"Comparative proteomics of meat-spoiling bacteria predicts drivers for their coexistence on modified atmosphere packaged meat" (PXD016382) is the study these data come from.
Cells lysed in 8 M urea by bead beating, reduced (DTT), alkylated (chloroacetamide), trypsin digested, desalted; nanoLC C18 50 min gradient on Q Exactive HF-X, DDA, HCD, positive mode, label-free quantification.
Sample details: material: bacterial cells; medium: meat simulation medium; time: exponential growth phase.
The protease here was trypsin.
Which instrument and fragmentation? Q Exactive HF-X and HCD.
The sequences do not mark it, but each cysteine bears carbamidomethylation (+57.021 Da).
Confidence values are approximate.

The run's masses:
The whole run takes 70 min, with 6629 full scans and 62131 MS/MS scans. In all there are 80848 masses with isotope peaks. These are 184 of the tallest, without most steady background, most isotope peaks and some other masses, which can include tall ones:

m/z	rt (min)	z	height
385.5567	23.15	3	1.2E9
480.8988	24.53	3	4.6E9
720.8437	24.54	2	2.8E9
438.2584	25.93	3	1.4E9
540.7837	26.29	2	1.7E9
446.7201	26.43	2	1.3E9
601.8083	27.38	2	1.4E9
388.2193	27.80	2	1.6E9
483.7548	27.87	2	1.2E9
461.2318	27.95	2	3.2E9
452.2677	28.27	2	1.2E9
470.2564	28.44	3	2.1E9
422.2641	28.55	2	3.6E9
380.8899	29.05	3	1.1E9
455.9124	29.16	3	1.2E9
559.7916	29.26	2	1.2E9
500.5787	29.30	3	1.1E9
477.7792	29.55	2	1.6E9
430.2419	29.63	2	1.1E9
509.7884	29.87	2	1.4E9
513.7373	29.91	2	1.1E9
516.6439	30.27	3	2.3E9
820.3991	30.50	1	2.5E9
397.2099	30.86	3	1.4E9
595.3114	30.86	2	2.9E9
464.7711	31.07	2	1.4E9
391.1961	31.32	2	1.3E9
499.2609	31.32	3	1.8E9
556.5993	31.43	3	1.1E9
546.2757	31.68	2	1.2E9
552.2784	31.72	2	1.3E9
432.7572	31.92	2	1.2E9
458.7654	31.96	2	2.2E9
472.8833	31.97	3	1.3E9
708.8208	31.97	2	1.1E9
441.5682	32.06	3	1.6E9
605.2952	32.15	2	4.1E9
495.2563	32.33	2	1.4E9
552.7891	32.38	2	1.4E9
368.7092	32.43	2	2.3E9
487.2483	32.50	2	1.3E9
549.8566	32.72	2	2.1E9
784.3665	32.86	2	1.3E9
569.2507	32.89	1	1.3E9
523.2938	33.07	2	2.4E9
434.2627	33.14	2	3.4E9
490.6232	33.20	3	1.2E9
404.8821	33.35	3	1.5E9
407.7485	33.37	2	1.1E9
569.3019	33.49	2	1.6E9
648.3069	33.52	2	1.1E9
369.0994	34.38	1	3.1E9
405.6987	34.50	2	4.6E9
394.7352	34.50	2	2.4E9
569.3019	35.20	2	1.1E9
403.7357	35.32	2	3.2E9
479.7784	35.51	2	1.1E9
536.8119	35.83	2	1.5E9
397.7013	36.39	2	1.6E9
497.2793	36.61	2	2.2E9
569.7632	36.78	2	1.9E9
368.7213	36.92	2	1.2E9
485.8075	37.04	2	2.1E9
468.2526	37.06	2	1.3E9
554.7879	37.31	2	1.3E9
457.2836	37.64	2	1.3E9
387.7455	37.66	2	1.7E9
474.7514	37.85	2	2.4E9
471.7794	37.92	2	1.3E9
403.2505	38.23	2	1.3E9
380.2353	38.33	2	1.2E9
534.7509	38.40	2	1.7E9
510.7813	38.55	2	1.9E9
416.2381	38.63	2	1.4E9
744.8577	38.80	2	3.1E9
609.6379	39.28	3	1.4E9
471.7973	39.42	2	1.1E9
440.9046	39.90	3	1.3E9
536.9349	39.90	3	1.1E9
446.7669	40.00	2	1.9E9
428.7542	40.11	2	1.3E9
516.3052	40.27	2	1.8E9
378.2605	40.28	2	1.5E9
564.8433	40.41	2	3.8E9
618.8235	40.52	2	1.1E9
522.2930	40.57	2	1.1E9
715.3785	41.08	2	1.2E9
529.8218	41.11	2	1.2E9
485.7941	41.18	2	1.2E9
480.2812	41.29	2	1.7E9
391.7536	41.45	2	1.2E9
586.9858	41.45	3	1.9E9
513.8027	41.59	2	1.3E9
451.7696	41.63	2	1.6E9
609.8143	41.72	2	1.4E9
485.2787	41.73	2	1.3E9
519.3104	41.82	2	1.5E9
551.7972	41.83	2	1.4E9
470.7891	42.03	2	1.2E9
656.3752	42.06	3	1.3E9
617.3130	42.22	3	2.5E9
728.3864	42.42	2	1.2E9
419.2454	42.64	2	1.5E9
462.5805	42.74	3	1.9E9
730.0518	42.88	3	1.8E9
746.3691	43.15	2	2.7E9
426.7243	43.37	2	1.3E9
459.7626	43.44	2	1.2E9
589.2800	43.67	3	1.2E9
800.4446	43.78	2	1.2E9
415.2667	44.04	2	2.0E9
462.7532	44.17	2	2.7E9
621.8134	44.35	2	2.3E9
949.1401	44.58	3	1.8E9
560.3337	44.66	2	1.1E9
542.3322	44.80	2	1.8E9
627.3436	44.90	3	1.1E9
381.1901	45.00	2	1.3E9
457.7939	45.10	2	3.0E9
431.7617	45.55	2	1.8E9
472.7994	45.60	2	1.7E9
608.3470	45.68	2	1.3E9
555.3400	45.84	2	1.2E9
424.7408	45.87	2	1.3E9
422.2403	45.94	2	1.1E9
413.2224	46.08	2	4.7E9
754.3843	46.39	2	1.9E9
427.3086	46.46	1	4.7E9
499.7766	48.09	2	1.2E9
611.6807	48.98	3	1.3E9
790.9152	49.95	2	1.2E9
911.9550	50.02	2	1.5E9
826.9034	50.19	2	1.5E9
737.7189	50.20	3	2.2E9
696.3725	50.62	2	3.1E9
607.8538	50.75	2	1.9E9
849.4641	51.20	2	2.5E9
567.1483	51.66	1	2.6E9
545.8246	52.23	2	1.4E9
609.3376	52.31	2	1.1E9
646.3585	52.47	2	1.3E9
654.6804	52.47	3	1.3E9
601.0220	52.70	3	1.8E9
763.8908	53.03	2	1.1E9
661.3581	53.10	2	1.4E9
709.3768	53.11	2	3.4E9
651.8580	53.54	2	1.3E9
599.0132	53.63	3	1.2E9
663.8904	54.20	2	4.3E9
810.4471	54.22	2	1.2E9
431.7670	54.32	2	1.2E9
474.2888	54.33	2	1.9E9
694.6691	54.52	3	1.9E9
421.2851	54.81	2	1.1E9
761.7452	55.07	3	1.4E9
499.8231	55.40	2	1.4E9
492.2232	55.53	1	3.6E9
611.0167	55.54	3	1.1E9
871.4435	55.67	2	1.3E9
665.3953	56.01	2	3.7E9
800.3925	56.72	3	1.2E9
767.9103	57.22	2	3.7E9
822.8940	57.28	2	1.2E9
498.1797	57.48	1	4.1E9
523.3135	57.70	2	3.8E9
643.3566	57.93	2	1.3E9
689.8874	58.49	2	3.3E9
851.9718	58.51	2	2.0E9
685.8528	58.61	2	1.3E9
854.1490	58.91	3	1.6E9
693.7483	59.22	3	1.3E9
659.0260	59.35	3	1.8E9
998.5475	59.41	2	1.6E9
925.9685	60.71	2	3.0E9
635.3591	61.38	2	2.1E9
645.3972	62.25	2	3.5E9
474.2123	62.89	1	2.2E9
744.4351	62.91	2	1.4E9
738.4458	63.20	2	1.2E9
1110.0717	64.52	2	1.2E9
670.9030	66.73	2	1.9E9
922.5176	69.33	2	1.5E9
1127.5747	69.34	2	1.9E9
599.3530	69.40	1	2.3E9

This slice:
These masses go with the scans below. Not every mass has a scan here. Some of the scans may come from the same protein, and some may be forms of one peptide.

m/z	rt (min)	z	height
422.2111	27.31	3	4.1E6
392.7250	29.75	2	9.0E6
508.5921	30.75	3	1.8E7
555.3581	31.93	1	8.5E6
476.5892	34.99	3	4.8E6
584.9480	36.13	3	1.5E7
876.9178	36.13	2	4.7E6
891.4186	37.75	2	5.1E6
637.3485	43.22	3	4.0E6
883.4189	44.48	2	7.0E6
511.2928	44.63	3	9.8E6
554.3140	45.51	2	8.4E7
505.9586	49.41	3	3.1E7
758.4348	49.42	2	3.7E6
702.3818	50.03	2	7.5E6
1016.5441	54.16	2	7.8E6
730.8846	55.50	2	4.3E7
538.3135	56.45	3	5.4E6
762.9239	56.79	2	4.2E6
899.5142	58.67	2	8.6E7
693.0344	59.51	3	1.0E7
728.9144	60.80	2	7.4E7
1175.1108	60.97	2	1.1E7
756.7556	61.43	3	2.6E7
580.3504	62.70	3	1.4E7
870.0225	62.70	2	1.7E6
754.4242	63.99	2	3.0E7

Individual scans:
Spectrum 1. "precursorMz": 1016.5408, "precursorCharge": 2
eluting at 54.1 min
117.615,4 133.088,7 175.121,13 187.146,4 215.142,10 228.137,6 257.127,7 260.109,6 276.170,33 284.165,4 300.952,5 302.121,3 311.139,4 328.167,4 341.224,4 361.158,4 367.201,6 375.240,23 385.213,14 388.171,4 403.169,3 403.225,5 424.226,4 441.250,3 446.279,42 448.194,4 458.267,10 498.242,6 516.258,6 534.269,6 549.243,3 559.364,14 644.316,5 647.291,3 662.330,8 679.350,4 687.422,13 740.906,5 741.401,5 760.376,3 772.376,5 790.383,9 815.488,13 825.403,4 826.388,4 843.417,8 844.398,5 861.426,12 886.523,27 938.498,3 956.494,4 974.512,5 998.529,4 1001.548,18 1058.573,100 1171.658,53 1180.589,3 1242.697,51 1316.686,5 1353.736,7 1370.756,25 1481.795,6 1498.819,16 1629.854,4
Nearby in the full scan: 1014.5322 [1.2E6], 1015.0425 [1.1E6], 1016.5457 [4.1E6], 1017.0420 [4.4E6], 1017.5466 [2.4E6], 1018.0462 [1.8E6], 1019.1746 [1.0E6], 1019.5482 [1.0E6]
What each peak is:
175.121 → y1+ +R
276.170 → y2+ +T
375.240 → y3+ +V
446.279 → y4+ +A
559.364 → y5+ +I
687.422 → y6+ +Q
815.488 → y7+ +Q
886.523 → y8+ +A
1001.548 → y9+ +D
1058.573 → y10+ +G
1171.658 → y11+ +L
1242.697 → y12+ +A
1370.756 → y13+ +Q
1498.819 → y14+ +Q
1629.854 → y15+ +M
215.142 → b2+ +LT
403.225 → b4+ +ST
534.269 → b5+ +M
662.330 → b6+ +Q
790.383 → b7+ +Q
861.426 → b8+ +A
974.512 → b9+ +L
1353.736 → y13-NH3+
1481.795 → y14-NH3+
740.906 → y14-H2O++
741.401 → y14-NH3++
284.165 → b3-H2O+
385.213 → b4-H2O+
516.258 → b5-H2O+
644.316 → b6-H2O+
772.376 → b7-H2O+
843.417 → b8-H2O+
844.398 → b8-NH3+
956.494 → b9-H2O+
187.146 → a2+
257.127 → int QQ
260.109 → int MQ
328.167 → int QQA
361.158 → int TMQ
388.171 → int MQQ
441.250 → int QQAL
448.194 → int STMQ
Call: LTSTMQQALGDAQQIAVTR
ID confidence: 99%

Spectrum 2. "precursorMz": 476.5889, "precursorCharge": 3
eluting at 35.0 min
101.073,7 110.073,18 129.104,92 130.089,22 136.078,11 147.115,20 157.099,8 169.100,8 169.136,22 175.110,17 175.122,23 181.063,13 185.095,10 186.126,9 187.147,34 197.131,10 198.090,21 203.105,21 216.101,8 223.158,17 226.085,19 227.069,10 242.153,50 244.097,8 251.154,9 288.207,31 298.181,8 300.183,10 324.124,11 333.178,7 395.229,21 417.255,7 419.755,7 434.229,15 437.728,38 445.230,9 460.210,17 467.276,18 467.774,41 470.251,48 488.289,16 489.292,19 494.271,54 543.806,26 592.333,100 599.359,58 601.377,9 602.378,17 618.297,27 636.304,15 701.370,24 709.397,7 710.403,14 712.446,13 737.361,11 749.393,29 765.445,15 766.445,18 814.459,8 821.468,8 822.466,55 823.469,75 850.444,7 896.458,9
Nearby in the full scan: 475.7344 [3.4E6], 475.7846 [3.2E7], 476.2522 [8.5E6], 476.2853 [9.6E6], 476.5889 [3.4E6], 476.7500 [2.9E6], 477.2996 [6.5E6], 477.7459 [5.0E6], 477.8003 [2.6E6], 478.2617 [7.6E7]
What each peak is:
175.122 → y1+ +R
288.207 → y2+ +I
417.255 → y3+ +E
437.728 → y7++
494.271 → y8++ +I
543.806 → y9++ +V
592.333 → y10++ +P
244.097 → b2+ +QD
226.085 → b2-H2O+
227.069 → b2-NH3+
324.124 → b3-NH3+
101.073 → a1+
216.101 → a2+
470.251 → precursor-H2O+++
Call: QDPVIGRDEEIR via the M+1 peak
ID confidence: 99%

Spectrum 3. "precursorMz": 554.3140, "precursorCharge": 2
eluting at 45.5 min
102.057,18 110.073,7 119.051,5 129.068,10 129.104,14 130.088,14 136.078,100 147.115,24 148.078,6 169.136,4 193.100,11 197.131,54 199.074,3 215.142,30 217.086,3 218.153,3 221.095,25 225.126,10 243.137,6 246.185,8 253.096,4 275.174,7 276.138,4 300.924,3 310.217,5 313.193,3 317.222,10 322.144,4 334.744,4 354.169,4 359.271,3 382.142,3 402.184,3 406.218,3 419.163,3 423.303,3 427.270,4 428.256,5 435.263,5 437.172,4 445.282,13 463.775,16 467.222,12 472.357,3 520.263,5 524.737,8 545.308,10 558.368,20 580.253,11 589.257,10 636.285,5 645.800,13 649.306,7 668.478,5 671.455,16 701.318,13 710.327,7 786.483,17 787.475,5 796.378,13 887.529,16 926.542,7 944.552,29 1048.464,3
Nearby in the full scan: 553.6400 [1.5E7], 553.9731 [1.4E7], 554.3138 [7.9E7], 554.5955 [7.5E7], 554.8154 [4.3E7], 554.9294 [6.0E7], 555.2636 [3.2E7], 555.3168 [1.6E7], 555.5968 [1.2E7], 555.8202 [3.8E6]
What each peak is:
147.115 → y1+ +K
246.185 → y2+ +V
317.222 → y3+ +A
445.282 → y4+ +Q
558.368 → y5+ +I
671.455 → y6+ +L
786.483 → y7+ +D
887.529 → y8+ +T
944.552 → y9+ +G
221.095 → b2+ +YG
322.144 → b3+ +T
437.172 → b4+ +D
129.104 → y1-H2O+
130.088 → y1-NH3+
427.270 → y4-H2O+
428.256 → y4-NH3+
435.263 → y8-H2O++
926.542 → y9-H2O+
463.775 → y9-H2O++
419.163 → b4-H2O+
193.100 → a2+
545.308 → precursor-H2O++
199.074 → int TD-H2O
217.086 → int TD
313.193 → int IQA
136.078 → Y immonium
Call: YGTDLIQAVK
ID confidence: 99%
Apparently also in the isolation window: YTHYAPEEPVILVK/3 at m/z 553.64, with y3+ 359.271, b3+ 402.184, y4+ 472.357, b5+ 636.285, y6+ 668.478

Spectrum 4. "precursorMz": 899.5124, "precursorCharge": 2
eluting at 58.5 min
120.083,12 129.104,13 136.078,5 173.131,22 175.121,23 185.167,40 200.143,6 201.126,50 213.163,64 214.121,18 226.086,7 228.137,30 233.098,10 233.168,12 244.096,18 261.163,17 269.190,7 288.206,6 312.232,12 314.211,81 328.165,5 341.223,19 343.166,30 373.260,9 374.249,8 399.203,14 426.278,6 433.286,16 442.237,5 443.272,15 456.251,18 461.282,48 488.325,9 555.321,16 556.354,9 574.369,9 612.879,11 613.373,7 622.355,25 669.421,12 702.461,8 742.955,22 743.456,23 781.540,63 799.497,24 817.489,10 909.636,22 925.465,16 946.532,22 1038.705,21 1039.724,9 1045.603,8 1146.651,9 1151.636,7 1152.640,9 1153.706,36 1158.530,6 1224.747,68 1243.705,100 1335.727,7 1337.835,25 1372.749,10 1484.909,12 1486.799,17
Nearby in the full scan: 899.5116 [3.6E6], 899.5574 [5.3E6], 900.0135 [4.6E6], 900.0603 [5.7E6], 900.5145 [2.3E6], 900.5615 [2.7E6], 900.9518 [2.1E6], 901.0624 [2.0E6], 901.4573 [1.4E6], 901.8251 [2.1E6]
What each peak is:
175.121 → y1+ +R
288.206 → y2+ +L
488.325 → y4+ +SI
702.461 → y6+ +TI
817.489 → y7+ +D
946.532 → y8+ +E
1045.603 → y9+ +V
1146.651 → y10+ +T
1243.705 → y11+ +P
622.355 → y11++
1372.749 → y12+ +E
1486.799 → y13+ +N
213.163 → b2+ +VL
312.232 → b3+ +V
426.278 → b4+ +N
555.321 → b5+ +E
185.167 → a2+
343.166 → int VNE
456.251 → int LVNE
Call: VLVNEPTVEDTISILR
ID confidence: 99%
Apparently also in the isolation window: SILFIADEKPVLVVVR/2 at m/z 899.56, with b2+ 201.126, b3+ 314.211, y3+ 373.260, b4+ 461.282, b5+ 574.369, y7+ 781.540, y8+ 909.636, y10+ 1153.706, y11+ 1224.747, y12+ 1337.835, y13+ 1484.909

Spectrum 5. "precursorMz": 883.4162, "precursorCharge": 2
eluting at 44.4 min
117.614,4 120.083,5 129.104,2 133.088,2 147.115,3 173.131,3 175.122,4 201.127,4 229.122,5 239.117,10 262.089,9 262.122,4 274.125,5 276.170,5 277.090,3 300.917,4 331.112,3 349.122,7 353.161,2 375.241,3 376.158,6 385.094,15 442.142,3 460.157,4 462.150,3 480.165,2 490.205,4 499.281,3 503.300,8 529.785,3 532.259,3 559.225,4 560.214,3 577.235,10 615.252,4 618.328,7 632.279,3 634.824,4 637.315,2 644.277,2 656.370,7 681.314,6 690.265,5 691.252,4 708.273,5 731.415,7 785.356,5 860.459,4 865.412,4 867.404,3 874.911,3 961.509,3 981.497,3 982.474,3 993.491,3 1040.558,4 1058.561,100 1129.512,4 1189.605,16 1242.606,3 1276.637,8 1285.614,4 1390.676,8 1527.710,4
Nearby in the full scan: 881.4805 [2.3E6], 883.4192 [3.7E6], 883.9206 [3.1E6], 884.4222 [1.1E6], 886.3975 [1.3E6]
What each peak is:
175.122 → y1+ +R
276.170 → y2+ +T
375.241 → y3+ +V
503.300 → y4+ +Q
618.328 → y5+ +D
731.415 → y6+ +L
860.459 → y7+ +E
961.509 → y8+ +T
1058.561 → y9+ +P
529.785 → y9++
1189.605 → y10+ +M
1276.637 → y11+ +S
1390.676 → y12+ +N
229.122 → b2+ +VE
376.158 → b3+ +M[Oxidation]
490.205 → b4+ +N
577.235 → b5+ +S
708.273 → b6+ +M
1040.558 → y9-H2O+
559.225 → b5-H2O+
560.214 → b5-NH3+
644.277 → b6-CH4SO+
690.265 → b6-H2O+
691.252 → b6-NH3+
201.127 → a2+
874.911 → precursor-NH3++
262.089 → int M[Oxidation]N
277.090 → int EM[Oxidation]
331.112 → int M[Oxidation]NS-H2O
349.122 → int M[Oxidation]NS
480.165 → int M[Oxidation]NSM
Call: VEM[Oxidation]NSMPTELDQVTR
ID confidence: 90%

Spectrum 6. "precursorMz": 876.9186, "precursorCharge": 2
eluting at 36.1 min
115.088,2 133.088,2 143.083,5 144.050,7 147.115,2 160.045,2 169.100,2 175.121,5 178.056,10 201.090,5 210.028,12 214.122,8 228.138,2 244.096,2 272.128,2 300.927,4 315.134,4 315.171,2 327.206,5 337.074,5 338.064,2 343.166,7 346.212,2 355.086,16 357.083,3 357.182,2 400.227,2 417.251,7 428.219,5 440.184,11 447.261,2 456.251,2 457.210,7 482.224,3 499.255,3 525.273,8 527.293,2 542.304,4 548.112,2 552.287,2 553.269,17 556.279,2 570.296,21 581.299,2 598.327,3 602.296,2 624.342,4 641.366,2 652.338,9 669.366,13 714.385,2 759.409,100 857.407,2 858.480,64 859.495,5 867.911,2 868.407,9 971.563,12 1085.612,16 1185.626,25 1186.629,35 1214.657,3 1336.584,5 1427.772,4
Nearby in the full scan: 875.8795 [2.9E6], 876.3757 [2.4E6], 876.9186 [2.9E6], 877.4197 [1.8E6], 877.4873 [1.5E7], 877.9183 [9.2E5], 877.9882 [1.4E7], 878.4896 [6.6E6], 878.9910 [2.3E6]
What each peak is:
175.121 → y1+ +R
417.251 → y3+ +LE
857.407 → b7+
1336.584 → b11+
400.227 → y3-NH3+
867.911 → precursor-H2O++
868.407 → precursor-NH3++
Call: RELEEAESNYDLER
ID confidence: 60%

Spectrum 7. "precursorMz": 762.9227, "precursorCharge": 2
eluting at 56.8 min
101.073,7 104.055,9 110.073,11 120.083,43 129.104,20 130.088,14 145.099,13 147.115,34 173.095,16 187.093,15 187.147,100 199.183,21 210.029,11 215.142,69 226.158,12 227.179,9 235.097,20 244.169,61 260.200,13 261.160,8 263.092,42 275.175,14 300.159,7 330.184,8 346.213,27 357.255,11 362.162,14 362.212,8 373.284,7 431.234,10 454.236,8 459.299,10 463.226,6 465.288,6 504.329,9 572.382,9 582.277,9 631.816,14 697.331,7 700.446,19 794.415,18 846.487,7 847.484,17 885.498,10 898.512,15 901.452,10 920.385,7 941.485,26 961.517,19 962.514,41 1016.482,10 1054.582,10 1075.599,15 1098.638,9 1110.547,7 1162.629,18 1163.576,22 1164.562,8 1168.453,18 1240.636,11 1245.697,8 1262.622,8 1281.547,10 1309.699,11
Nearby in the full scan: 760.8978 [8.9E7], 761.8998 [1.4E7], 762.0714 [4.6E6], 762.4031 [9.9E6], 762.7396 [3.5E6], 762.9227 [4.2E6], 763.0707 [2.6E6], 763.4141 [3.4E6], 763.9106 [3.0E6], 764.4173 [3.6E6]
What each peak is:
147.115 → y1+ +K
275.175 → y3+ +GA
346.213 → y4+ +A
459.299 → y5+ +I
572.382 → y6+ +L
700.446 → y8+ +GA
847.484 → y9+ +M[Oxidation]
962.514 → y10+ +D
1075.599 → y11+ +L
1162.629 → y12+ +S
1309.699 → y13+ +F
215.142 → b2+ +TI
362.212 → b3+ +F
129.104 → y1-H2O+
130.088 → y1-NH3+
898.512 → y10-CH4SO+
1098.638 → y12-CH4SO+
1245.697 → y13-CH4SO+
431.234 → b4-H2O+
187.147 → a2+
199.183 → int LI-CO
227.179 → int LI
463.226 → int FSLD
104.055 → M immonium
120.083 → F immonium
Call: TIFSLDM[Oxidation]GALIAGAK via the M+1 peak
ID confidence: 99%

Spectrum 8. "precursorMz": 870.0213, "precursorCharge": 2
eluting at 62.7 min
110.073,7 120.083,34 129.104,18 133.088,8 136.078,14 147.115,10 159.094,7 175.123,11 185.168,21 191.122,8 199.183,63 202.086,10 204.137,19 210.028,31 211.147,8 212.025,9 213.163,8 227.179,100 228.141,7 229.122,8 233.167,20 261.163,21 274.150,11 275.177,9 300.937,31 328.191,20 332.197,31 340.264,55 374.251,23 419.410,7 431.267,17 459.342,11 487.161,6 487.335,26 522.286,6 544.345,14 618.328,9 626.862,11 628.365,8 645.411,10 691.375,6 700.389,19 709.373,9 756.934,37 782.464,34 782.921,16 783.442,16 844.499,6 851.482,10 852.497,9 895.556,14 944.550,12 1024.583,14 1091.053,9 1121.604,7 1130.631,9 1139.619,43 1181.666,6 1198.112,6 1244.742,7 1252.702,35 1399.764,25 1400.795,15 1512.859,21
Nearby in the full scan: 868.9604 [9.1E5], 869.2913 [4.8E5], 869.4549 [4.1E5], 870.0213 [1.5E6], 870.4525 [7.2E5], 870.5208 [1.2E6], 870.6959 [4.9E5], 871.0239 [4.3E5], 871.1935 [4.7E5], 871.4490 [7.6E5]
What each peak is:
147.115 → y1+ +K
204.137 → y2+ +G
275.177 → y3+ +A
332.197 → y4+ +G
431.267 → y5+ +V
544.345 → y6+ +I
782.464 → y8+ +HT
895.556 → y9+ +I
1024.583 → y10+ +E
1139.619 → y11+ +D
1252.702 → y12+ +I
626.862 → y12++
1399.764 → y13+ +F
700.389 → y13++
1512.859 → y14+ +L
756.934 → y14++
227.179 → b2+ +II
340.264 → b3+ +L
487.335 → b4+ +F
844.499 → b7+ +IDE
129.104 → y1-H2O+
1121.604 → y11-H2O+
199.183 → a2+
459.342 → a4+
185.168 → int IV-CO
213.163 → int IV
229.122 → int ID
233.167 → int LF-CO
261.163 → int LF
374.251 → int ILF
110.073 → H immonium
120.083 → F immonium
Call: IILFIDEIHTIVGAGK
ID confidence: 99%

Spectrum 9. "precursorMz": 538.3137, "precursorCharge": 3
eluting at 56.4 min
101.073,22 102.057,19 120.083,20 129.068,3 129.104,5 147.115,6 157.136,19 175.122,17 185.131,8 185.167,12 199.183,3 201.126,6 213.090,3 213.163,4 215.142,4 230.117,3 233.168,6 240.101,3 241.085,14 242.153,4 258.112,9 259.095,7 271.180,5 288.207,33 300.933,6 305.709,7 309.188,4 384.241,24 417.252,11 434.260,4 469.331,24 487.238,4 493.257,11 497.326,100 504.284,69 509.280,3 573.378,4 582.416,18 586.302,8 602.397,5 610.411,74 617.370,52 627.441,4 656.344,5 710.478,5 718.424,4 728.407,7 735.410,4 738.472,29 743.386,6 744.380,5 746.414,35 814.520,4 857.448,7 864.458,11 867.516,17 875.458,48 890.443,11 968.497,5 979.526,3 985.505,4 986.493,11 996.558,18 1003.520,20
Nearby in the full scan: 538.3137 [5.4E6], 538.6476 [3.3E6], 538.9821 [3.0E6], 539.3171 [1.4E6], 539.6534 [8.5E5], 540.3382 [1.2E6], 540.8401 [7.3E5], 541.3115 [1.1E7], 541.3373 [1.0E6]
What each peak is:
175.122 → y1+ +R
288.207 → y2+ +L
417.252 → y3+ +E
504.284 → y4+ +S
617.370 → y5+ +L
309.188 → y5++
746.414 → y6+ +E
875.458 → y7+ +E
1003.520 → y8+ +Q
384.241 → b3+ +RLN
497.326 → b4+ +L
610.411 → b5+ +L
305.709 → b5++
738.472 → b6+ +Q
867.516 → b7+ +E
434.260 → b7++
996.558 → b8+ +E
271.180 → y2-NH3+
728.407 → y6-H2O+
857.448 → y7-H2O+
985.505 → y8-H2O+
986.493 → y8-NH3+
493.257 → y8-H2O++
979.526 → b8-NH3+
469.331 → a4+
582.416 → a5+
710.478 → a6+
201.126 → int LS
230.117 → int QE-CO
240.101 → int QE-H2O
241.085 → int EE-H2O
242.153 → int LQ
258.112 → int QE
259.095 → int EE
101.073 → Q immonium
102.057 → E immonium
Call: RLNLLQEELSELR
ID confidence: 99%

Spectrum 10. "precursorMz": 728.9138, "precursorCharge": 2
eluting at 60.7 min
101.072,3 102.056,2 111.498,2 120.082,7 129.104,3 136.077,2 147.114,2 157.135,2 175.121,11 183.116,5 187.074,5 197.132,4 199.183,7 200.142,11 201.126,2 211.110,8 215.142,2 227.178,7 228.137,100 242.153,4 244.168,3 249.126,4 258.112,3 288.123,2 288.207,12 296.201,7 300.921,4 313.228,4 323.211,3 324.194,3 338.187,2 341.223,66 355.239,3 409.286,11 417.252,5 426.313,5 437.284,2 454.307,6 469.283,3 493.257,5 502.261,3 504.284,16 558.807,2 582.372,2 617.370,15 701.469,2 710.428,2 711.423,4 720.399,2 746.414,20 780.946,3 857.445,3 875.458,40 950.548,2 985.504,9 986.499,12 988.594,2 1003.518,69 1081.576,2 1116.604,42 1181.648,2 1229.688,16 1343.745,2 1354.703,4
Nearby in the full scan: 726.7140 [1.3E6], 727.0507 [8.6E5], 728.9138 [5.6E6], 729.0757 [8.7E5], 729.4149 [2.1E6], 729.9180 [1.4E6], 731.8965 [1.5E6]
Compared with scan 9, this peptide measures about 156.11 Da lighter. Recurring here: scan 9's y1+, y2+, y3+, y4+, y5+, y6+, y7+ and y8+. Shifted by that mass: that scan's b3+ to 228.137 (b2+ here), b4+ to 341.223 (b3+ here), b5+ to 454.307 (b4+ here), b6+ to 582.372 (b5+ here).
What each peak is:
175.121 → y1+ +R
288.207 → y2+ +L
417.252 → y3+ +E
504.284 → y4+ +S
617.370 → y5+ +L
746.414 → y6+ +E
875.458 → y7+ +E
1003.518 → y8+ +Q
502.261 → y8++
1116.604 → y9+ +L
558.807 → y9++
1229.688 → y10+ +L
1343.745 → y11+ +N
228.137 → b2+ +LN
341.223 → b3+ +L
454.307 → b4+ +L
582.372 → b5+ +Q
857.445 → y7-H2O+
985.504 → y8-H2O+
986.499 → y8-NH3+
493.257 → y8-H2O++
211.110 → b2-NH3+
323.211 → b3-H2O+
324.194 → b3-NH3+
437.284 → b4-NH3+
200.142 → a2+
313.228 → a3+
426.313 → a4+
720.399 → precursor-NH3++
183.116 → int LS-H2O
199.183 → int LL-CO
201.126 → int LS
227.178 → int LL
242.153 → int LQ
258.112 → int QE
355.239 → int LLQ
469.283 → int NLLQ
101.072 → Q immonium
102.056 → E immonium
Call: LNLLQEELSELR
ID confidence: 99%

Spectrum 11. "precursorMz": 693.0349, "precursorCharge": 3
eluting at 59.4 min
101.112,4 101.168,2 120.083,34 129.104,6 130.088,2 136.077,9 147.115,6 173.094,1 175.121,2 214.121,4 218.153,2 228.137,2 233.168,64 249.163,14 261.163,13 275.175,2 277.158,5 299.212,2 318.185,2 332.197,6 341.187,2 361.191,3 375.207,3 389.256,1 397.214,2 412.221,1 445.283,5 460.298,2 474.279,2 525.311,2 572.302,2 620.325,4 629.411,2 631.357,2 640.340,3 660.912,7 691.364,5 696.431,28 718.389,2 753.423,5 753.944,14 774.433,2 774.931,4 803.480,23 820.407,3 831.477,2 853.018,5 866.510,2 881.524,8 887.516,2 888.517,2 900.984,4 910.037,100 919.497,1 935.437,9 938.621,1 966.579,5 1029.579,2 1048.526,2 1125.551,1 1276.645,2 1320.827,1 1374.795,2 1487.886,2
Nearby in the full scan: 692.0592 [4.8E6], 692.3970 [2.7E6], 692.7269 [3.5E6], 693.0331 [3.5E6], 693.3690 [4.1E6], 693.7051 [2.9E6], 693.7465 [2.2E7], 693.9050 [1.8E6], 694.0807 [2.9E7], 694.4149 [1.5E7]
What each peak is:
175.121 → y1+ +R
389.256 → y3+ +TI
460.298 → y4+ +A
620.325 → y5+ +C
691.364 → y6+ +A
820.407 → y7+ +E
935.437 → y8+ +D
1048.526 → y9+ +I
1276.645 → y11+ +DL
277.158 → b2+ +YL
1029.579 → b9+
572.302 → y10-H2O++
249.163 → a2+
136.077 → Y immonium
Call: YLPDKAIDLIDEACATIR
ID confidence: 90%
Apparently also in the isolation window: FIGGVVDAPERPLVAILGGAK/3 at m/z 693.75, with y1+ 147.115, y2+ 218.153, b2+ 261.163, y3+ 275.175, b3+ 318.185, y4+ 332.197, b4+ 375.207, y5+ 445.283, b5+ 474.279, y7+ 629.411, y10+ 938.621

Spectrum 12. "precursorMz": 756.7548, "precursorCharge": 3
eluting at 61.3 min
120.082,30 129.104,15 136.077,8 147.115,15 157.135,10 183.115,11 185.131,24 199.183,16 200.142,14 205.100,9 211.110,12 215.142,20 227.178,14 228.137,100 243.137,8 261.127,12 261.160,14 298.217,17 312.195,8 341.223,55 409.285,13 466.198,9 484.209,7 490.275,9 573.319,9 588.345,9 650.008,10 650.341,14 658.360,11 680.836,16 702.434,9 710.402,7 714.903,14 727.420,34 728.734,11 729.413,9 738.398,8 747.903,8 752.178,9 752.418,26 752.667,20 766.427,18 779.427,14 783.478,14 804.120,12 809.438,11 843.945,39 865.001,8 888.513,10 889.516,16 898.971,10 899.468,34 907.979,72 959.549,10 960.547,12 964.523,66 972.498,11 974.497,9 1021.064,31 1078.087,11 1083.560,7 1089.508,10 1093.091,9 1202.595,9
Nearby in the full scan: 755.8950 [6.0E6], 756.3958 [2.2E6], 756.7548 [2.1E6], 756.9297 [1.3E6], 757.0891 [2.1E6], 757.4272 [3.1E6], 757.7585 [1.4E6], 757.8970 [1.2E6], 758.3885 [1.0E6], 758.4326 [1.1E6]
Compared with scan 10, the neutral mass is about 811.43 Da heavier. The peaks in common include that scan's b2+ and b3+. Shifted by that mass, divided by the ion's charge: that scan's y8++ to 907.979 (y15++ here), y9++ to 964.523 (y16++ here).
What each peak is:
147.115 → y1+ +K
658.360 → y11++
714.903 → y12++ +L
779.427 → y13++ +E
843.945 → y14++ +E
907.979 → y15++ +Q
964.523 → y16++ +L
1021.064 → y17++ +L
1078.087 → y18++ +N
228.137 → b2+ +LN
341.223 → b3+ +L
129.104 → y1-H2O+
898.971 → y15-H2O++
899.468 → y15-NH3++
211.110 → b2-NH3+
200.142 → a2+
199.183 → int LL-CO
215.142 → int EL-CO
227.178 → int LL
243.137 → int EL
Call: LNLLQEELSELREQANQLK
ID confidence: 99%

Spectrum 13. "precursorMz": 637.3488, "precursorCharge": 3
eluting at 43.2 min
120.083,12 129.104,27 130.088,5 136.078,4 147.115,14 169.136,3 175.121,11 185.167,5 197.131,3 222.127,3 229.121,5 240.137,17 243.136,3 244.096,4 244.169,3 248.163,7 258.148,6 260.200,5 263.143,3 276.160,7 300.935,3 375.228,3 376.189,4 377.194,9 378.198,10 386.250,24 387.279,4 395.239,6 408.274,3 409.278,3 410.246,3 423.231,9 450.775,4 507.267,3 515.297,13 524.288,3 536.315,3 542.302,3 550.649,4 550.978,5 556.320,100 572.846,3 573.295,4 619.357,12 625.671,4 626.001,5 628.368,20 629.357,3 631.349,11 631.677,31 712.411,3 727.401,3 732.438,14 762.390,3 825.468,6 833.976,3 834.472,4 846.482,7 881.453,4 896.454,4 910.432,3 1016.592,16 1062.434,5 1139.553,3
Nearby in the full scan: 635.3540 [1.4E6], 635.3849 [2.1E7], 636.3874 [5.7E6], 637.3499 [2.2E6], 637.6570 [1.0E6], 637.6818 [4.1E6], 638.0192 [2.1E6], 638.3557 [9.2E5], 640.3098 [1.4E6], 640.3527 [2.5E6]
What each peak is:
175.121 → y1+ +R
387.279 → y3+ +VI
386.250 → y6++ +IRD
450.775 → y7++ +E
515.297 → y8++ +E
833.976 → y14++
556.320 → y14+++
244.096 → b2+ +QD
881.453 → b8+
1139.553 → b10+ +EE
762.390 → b13++ +IRD
727.401 → y12-NH3++
825.468 → y14-NH3++
631.349 → precursor-H2O+++
631.677 → precursor-NH3+++
834.472 → y14++ isotope
Call: QDPVIGRDEEIRDVIR
ID confidence: 90%
Apparently also in the isolation window: EKGLNPVIFEK/2 at m/z 637.37, with y1+ 147.115, b2+ 258.148, y2+ 276.160, y3+ 423.231, y4+ 536.315, b5+ 542.302, y6+ 732.438, y7+ 846.482, y9+ 1016.592

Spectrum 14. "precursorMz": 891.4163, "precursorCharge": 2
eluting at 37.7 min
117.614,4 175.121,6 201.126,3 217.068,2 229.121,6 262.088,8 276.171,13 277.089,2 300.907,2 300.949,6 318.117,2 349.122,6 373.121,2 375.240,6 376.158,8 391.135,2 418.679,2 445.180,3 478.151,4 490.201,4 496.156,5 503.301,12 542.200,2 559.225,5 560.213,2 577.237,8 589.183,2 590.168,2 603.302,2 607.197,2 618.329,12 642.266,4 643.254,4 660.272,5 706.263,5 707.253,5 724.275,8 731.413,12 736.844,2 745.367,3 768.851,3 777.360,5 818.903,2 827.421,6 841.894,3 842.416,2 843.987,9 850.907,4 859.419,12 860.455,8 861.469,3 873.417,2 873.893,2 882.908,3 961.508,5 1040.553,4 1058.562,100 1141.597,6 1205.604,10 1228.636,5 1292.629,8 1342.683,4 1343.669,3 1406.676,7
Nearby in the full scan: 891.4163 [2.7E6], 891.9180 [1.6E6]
Compared with scan 5, the neutral mass is about 16.00 Da heavier. The peaks in common include that scan's y2+, y3+, y4+, y5+, y6+, y7+, y8+ and y9+. Shifted by that mass: scan 5's b6+ to 724.275, y10+ to 1205.604, y11+ to 1292.629, y12+ to 1406.676.
What each peak is:
175.121 → y1+ +R
276.171 → y2+ +T
375.240 → y3+ +V
503.301 → y4+ +Q
618.329 → y5+ +D
731.413 → y6+ +L
860.455 → y7+ +E
961.508 → y8+ +T
1058.562 → y9+ +P
1205.604 → y10+ +M[Oxidation]
603.302 → y10++
1292.629 → y11+ +S
1406.676 → y12+ +N
777.360 → y13++ +M[Oxidation]
229.121 → b2+ +VE
376.158 → b3+ +M[Oxidation]
490.201 → b4+ +N
577.237 → b5+ +S
724.275 → b6+ +M[Oxidation]
1040.553 → y9-H2O+
1141.597 → y10-CH4SO+
1228.636 → y11-CH4SO+
1342.683 → y12-CH4SO+
768.851 → y13-NH3++
559.225 → b5-H2O+
560.213 → b5-NH3+
660.272 → b6-CH4SO+
706.263 → b6-H2O+
707.253 → b6-NH3+
201.126 → a2+
859.419 → precursor-CH4SO++
882.908 → precursor-NH3++
262.088 → int M[Oxidation]N
277.089 → int EM[Oxidation]
349.122 → int M[Oxidation]NS
373.121 → int EM[Oxidation]N-H2O
391.135 → int EM[Oxidation]N
496.156 → int M[Oxidation]NSM[Oxidation]
Call: VEM[Oxidation]NSM[Oxidation]PTELDQVTR
ID confidence: 99%

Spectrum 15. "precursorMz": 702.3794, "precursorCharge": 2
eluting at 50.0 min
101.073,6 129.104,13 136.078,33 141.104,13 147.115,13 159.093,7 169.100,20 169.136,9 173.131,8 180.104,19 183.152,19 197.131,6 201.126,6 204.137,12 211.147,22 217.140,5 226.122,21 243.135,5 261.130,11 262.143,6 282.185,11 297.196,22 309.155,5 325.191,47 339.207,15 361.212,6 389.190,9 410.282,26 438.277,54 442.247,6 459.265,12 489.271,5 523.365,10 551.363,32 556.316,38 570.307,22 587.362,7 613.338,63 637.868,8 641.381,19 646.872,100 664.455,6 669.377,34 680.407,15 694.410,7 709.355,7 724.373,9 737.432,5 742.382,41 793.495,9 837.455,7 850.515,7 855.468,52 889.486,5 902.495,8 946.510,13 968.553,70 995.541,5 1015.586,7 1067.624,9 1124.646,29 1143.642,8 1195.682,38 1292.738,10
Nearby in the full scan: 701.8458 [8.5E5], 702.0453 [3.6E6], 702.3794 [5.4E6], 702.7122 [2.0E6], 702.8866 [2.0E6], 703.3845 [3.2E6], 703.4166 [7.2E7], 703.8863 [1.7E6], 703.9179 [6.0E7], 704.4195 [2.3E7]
What each peak is:
147.115 → y1+ +K
902.495 → y8+
1015.586 → y9+ +L
1143.642 → y10+ +Q
261.130 → b2+ +LM[Oxidation]
389.190 → b3+ +Q
129.104 → y1-H2O+
197.131 → b2-CH4SO+
325.191 → b3-CH4SO+
438.277 → b4-CH4SO+
680.407 → b6-CH4SO+
101.073 → Q immonium
Call: LM[Oxidation]QLEIEEAALK
ID confidence: 90%
Apparently also in the isolation window: RGEVQVPAGTYGWTLQVDK/3 at m/z 702.04, with y2+ 262.143, y3+ 361.212, b4+ 442.247, y4+ 489.271, b5+ 570.307, b6+ 669.377, y7+ 889.486, y8+ 946.510, b10+ 995.541

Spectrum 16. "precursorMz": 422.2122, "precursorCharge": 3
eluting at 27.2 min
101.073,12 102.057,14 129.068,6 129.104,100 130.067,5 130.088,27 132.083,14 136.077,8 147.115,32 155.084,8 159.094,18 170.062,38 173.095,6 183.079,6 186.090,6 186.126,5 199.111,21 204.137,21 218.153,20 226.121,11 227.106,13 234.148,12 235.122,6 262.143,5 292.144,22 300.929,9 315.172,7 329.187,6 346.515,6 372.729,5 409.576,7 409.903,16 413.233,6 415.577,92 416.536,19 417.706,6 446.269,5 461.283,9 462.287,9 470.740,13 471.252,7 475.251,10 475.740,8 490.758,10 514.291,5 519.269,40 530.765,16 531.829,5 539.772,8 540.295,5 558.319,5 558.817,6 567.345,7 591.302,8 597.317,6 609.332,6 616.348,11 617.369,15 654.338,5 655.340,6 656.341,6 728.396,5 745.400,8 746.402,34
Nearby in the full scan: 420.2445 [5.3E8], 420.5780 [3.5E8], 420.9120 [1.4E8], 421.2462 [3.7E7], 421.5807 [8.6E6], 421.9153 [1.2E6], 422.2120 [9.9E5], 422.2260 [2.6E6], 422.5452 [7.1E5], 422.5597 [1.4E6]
What each peak is:
147.115 → y1+ +K
234.148 → y2+ +S
591.302 → y5+ +EEV
475.251 → y8++ +TEK
539.772 → y9++ +E
129.104 → y1-H2O+
130.088 → y1-NH3+
530.765 → y9-H2O++
416.536 → precursor-NH3+++
102.057 → E immonium
159.094 → W immonium
Call: WETEKEEVSK
ID confidence: 99%

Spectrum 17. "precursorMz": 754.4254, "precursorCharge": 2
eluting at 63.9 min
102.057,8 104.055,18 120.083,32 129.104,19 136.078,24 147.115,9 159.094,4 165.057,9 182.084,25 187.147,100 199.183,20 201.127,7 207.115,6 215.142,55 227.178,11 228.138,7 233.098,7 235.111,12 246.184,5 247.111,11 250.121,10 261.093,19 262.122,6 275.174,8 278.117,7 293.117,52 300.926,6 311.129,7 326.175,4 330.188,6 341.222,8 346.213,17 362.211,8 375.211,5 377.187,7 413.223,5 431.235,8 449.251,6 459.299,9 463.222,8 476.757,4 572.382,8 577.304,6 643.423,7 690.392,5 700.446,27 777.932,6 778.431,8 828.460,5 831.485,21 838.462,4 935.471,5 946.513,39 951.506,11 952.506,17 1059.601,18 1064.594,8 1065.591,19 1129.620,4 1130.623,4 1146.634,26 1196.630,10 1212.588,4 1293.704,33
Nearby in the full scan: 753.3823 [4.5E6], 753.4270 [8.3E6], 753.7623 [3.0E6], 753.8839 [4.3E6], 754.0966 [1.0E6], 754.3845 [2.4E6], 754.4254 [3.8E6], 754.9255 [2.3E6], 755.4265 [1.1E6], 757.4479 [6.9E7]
What each peak is:
147.115 → y1+ +K
275.174 → y3+ +GA
346.213 → y4+ +A
459.299 → y5+ +I
572.382 → y6+ +L
643.423 → y7+ +A
700.446 → y8+ +G
831.485 → y9+ +M
946.513 → y10+ +D
1059.601 → y11+ +L
1146.634 → y12+ +S
1293.704 → y13+ +F
215.142 → b2+ +TI
362.211 → b3+ +F
129.104 → y1-H2O+
201.127 → y2-NH3+
431.235 → b4-H2O+
187.147 → a2+
199.183 → int LI-CO
207.115 → int FS-CO
227.178 → int LI
235.111 → int FS
463.222 → int FSLD
104.055 → M immonium
120.083 → F immonium
Call: TIFSLDMGALIAGAK
ID confidence: 99%

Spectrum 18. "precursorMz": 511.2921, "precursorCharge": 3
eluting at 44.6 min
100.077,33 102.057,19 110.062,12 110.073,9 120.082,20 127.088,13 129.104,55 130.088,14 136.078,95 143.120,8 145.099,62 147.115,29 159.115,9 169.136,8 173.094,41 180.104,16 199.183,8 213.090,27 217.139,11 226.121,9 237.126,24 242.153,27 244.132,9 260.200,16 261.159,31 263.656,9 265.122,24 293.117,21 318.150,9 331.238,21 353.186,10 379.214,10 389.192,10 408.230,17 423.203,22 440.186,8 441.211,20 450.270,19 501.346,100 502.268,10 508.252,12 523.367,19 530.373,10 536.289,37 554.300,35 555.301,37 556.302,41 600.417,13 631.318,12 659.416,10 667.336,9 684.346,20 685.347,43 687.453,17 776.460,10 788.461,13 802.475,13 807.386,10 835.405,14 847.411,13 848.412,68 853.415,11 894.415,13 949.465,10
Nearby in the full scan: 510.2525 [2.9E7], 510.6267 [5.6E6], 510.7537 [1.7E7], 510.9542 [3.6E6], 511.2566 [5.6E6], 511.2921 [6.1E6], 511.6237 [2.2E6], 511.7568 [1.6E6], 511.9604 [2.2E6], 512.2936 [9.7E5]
What each peak is:
147.115 → y1+ +K
530.373 → y5+
659.416 → y6+ +E
788.461 → y7+ +E
389.192 → b3+ +LM[Oxidation]Q
631.318 → b5+ +LE
129.104 → y1-H2O+
130.088 → y1-NH3+
102.057 → E immonium
Call: LM[Oxidation]QLEIEEAALKK
ID confidence: 90%
Apparently also in the isolation window: ATYEFFNK/2 at m/z 510.25, with b2+ 173.094, y2+ 261.159, y3+ 408.230, y4+ 555.301, y5+ 684.346, y6+ 847.411

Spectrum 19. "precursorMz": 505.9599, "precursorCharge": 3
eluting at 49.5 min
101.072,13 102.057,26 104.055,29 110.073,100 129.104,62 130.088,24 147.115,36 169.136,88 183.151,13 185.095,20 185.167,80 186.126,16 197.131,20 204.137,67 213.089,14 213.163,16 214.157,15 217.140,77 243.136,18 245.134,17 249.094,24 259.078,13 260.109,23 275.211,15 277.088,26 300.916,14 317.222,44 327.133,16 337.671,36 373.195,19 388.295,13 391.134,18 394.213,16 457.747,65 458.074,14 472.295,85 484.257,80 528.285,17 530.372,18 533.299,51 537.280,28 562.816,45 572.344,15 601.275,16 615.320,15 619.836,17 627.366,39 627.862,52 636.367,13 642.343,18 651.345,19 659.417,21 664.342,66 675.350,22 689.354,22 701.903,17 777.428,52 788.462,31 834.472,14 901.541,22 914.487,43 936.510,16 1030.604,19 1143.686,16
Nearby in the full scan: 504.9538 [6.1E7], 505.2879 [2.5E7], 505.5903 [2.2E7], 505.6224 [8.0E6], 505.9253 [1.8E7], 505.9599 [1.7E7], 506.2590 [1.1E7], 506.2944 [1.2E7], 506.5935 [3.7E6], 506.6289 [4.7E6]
Against scan 18, this peptide measures about 16.00 Da lighter. The peaks in common include scan 18's y1+, y5+, y6+ and y7+. Shifted by that mass: that scan's b3+ to 373.195, b5+ to 615.320.
What each peak is:
147.115 → y1+ +K
275.211 → y2+ +K
388.295 → y3+ +L
530.372 → y5+ +AA
659.417 → y6+ +E
788.462 → y7+ +E
901.541 → y8+ +I
1143.686 → y10+ +LE
572.344 → y10++
636.367 → y11++ +Q
245.134 → b2+ +LM
373.195 → b3+ +Q
615.320 → b5+ +LE
129.104 → y1-H2O+
130.088 → y1-NH3+
627.366 → y11-H2O++
627.862 → y11-NH3++
217.140 → a2+
101.072 → Q immonium
102.057 → E immonium
104.055 → M immonium
Call: LMQLEIEEAALKK
ID confidence: 99%

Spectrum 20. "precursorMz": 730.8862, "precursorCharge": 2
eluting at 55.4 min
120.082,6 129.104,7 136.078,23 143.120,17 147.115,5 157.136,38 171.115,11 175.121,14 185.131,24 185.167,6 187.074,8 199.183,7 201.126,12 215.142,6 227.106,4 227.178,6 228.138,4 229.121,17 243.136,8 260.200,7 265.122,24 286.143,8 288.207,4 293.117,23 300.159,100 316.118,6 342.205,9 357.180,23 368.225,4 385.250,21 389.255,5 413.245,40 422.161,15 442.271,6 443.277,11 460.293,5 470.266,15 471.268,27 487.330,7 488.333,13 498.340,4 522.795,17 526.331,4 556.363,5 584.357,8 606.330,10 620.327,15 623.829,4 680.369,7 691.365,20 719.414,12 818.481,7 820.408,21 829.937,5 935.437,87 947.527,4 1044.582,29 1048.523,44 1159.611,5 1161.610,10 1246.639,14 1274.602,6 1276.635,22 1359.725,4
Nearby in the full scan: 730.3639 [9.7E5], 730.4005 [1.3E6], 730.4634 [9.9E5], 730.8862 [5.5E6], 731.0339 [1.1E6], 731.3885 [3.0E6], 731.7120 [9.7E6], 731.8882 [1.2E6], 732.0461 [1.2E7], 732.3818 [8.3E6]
Against scan 11, the neutral mass is about 616.33 Da lighter. The peaks in common include that scan's y3+, y4+, y5+, y6+, y7+, y8+, y9+ and y11+. Shifted by that mass: that scan's b9+ to 413.245 (b4+ here).
What each peak is:
175.121 → y1+ +R
288.207 → y2+ +I
389.255 → y3+ +T
460.293 → y4+ +A
620.327 → y5+ +C
691.365 → y6+ +A
820.408 → y7+ +E
935.437 → y8+ +D
1048.523 → y9+ +I
1161.610 → y10+ +L
1276.635 → y11+ +D
185.131 → b2+ +AI
300.159 → b3+ +D
413.245 → b4+ +L
526.331 → b5+ +I
157.136 → a2+
385.250 → a4+
199.183 → int LI-CO
201.126 → int ID-CO
215.142 → int TI
227.178 → int LI
229.121 → int ID
316.118 → int DEA
342.205 → int IDL
Call: AIDLIDEACATIR
ID confidence: 99%
Apparently also in the isolation window: YEELGELLSDPEVISDTKR/3 at m/z 731.71, with b2+ 293.117, b3+ 422.161, y5+ 606.330, y6+ 719.414, y7+ 818.481, y8+ 947.527, y9+ 1044.582, y10+ 1159.611, y11+ 1246.639, y12+ 1359.725

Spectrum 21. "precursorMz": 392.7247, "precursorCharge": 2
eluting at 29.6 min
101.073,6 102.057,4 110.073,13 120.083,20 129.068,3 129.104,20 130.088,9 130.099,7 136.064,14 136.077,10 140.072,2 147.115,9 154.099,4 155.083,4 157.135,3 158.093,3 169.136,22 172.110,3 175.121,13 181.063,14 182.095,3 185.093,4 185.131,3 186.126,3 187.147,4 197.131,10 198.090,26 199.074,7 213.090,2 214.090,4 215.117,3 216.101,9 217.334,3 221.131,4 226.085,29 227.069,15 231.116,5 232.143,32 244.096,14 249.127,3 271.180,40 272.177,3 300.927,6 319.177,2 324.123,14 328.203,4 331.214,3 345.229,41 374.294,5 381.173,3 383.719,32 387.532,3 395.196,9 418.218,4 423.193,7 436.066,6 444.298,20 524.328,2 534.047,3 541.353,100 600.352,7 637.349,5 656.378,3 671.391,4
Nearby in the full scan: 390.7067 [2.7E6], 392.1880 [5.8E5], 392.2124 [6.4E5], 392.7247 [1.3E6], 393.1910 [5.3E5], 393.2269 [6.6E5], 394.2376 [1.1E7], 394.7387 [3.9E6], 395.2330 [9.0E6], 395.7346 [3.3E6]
Against scan 13, this peptide measures about 1125.59 Da lighter. Recurring here: that scan's b2+ and y1+. Shifted by that mass, divided by the ion's charge: scan 13's y14++ to 271.180 (y5++ here).
What each peak is:
175.121 → y1+ +R
232.143 → y2+ +G
345.229 → y3+ +I
444.298 → y4+ +V
541.353 → y5+ +P
271.180 → y5++
656.378 → y6+ +D
244.096 → b2+ +QD
158.093 → y1-NH3+
215.117 → y2-NH3+
328.203 → y3-NH3+
524.328 → y5-NH3+
226.085 → b2-H2O+
227.069 → b2-NH3+
324.123 → b3-NH3+
423.193 → b4-NH3+
101.073 → a1+
216.101 → a2+
383.719 → precursor-H2O++
169.136 → int PV-CO
185.093 → int DP-CO
197.131 → int PV
213.090 → int DP
Call: QDPVIGR
ID confidence: 99%

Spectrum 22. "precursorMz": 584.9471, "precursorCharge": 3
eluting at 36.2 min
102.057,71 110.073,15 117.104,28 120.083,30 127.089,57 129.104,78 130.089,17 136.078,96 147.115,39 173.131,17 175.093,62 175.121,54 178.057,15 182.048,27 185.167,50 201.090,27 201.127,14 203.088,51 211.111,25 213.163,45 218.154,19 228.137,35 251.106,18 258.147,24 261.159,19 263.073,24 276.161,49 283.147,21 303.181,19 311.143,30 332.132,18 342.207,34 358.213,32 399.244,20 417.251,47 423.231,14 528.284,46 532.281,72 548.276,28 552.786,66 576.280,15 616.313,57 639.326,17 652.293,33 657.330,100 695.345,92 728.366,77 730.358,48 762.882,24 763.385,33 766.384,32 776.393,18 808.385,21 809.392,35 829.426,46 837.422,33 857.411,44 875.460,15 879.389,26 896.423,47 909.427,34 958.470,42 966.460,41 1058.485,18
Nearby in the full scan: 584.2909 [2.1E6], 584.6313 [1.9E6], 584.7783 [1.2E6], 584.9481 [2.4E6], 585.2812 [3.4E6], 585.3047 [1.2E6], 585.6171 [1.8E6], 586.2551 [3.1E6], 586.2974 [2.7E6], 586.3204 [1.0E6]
What each peak is:
175.121 → y1+ +R
417.251 → y3+ +LE
532.281 → y4+ +D
695.345 → y5+ +Y
809.392 → y6+ +N
896.423 → y7+ +S
399.244 → b3+ +REL
528.284 → b4+ +E
657.330 → b5+ +E
728.366 → b6+ +A
857.411 → b7+ +E
1058.485 → b9+ +SN
879.389 → y7-NH3+
102.057 → E immonium
136.078 → Y immonium
Call: RELEEAESNYDLER
ID confidence: 99%
Apparently also in the isolation window: AMEAAFSEANK/2 at m/z 584.78, with y1+ 147.115, b2+ 203.088, y2+ 261.159, b3+ 332.132, y5+ 548.276, y7+ 766.384, y8+ 837.422, y9+ 966.460

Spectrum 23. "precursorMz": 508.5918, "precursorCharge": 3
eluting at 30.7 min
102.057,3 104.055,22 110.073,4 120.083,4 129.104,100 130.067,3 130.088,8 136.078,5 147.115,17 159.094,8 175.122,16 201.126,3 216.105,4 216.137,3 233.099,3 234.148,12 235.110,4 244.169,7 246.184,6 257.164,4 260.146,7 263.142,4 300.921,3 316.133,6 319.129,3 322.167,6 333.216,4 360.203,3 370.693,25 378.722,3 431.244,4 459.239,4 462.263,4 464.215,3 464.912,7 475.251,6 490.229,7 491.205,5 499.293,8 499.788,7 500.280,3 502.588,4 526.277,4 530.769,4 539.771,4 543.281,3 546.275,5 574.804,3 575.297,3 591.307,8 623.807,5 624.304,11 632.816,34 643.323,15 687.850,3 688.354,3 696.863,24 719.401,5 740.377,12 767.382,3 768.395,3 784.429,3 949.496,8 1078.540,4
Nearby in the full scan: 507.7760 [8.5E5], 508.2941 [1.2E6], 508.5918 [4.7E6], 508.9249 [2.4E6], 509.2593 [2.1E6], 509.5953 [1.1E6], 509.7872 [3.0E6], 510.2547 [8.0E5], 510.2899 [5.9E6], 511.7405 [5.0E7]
Relative to scan 16, this peptide measures about 259.14 Da heavier. Shared peaks include that scan's y1+, y2+, y5+, y8++ and y9++.
What each peak is:
147.115 → y1+ +K
234.148 → y2+ +S
333.216 → y3+ +V
462.263 → y4+ +E
591.307 → y5+ +E
719.401 → y6+ +K
360.203 → y6++
949.496 → y8+ +TE
475.251 → y8++
1078.540 → y9+ +E
539.771 → y9++
632.816 → y10++ +W
696.863 → y11++ +K
464.912 → y11+++
260.146 → b2+ +MK
129.104 → y1-H2O+
130.088 → y1-NH3+
216.137 → y2-H2O+
530.769 → y9-H2O++
623.807 → y10-H2O++
624.304 → y10-NH3++
687.850 → y11-H2O++
688.354 → y11-NH3++
502.588 → precursor-H2O+++
102.057 → E immonium
104.055 → M immonium
159.094 → W immonium
Call: MKWETEKEEVSK
ID confidence: 99%

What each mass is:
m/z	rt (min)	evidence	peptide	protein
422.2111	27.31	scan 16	WETEKEEVSK	clpB
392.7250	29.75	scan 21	QDPVIGR	clpB
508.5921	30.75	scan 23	MKWETEKEEVSK	clpB
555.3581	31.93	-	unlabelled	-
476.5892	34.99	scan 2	QDPVIGRDEEIR via the M+1 peak	clpB
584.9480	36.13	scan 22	RELEEAESNYDLER	clpB
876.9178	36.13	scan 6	RELEEAESNYDLER (uncertain)	clpB, if the peptide is right
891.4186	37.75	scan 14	VEM[Oxidation]NSM[Oxidation]PTELDQVTR	clpB
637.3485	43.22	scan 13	QDPVIGRDEEIRDVIR	clpB
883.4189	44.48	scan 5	VEM[Oxidation]NSMPTELDQVTR	clpB
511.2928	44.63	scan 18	LM[Oxidation]QLEIEEAALKK	clpB
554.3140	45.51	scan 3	YGTDLIQAVK	clpB
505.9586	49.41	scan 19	LMQLEIEEAALKK	clpB
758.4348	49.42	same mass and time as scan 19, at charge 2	LMQLEIEEAALKK	clpB
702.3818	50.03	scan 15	LM[Oxidation]QLEIEEAALK	clpB
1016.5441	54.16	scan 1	LTSTMQQALGDAQQIAVTR	clpB
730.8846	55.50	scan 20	AIDLIDEACATIR	clpB
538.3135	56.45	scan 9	RLNLLQEELSELR	clpB
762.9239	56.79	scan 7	TIFSLDM[Oxidation]GALIAGAK via the M+1 peak	clpB
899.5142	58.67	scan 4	VLVNEPTVEDTISILR	clpB
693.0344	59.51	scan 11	YLPDKAIDLIDEACATIR	clpB
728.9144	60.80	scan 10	LNLLQEELSELR	clpB
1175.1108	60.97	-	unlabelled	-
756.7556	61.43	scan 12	LNLLQEELSELREQANQLK	clpB
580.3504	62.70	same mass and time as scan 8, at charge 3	IILFIDEIHTIVGAGK	clpB
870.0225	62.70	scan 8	IILFIDEIHTIVGAGK	clpB
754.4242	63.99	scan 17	TIFSLDMGALIAGAK	clpB

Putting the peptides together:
- Scans 1, 2, 3, 4, 5, 7, 8, 9, 10, 11, 12, 13, 14, 15, 16, 17, 18, 19, 20, 21, 22 and 23: 19 peptides of Chaperone protein ClpB (clpB, A0AAW9JUB3). These scans cover residues 6-24, 166-175, 179-194, 238-252, 275-290, 338-353, 387-419, 421-433, 442-473 and 486-499 of its 872 residues. Scan 6 may belong here too.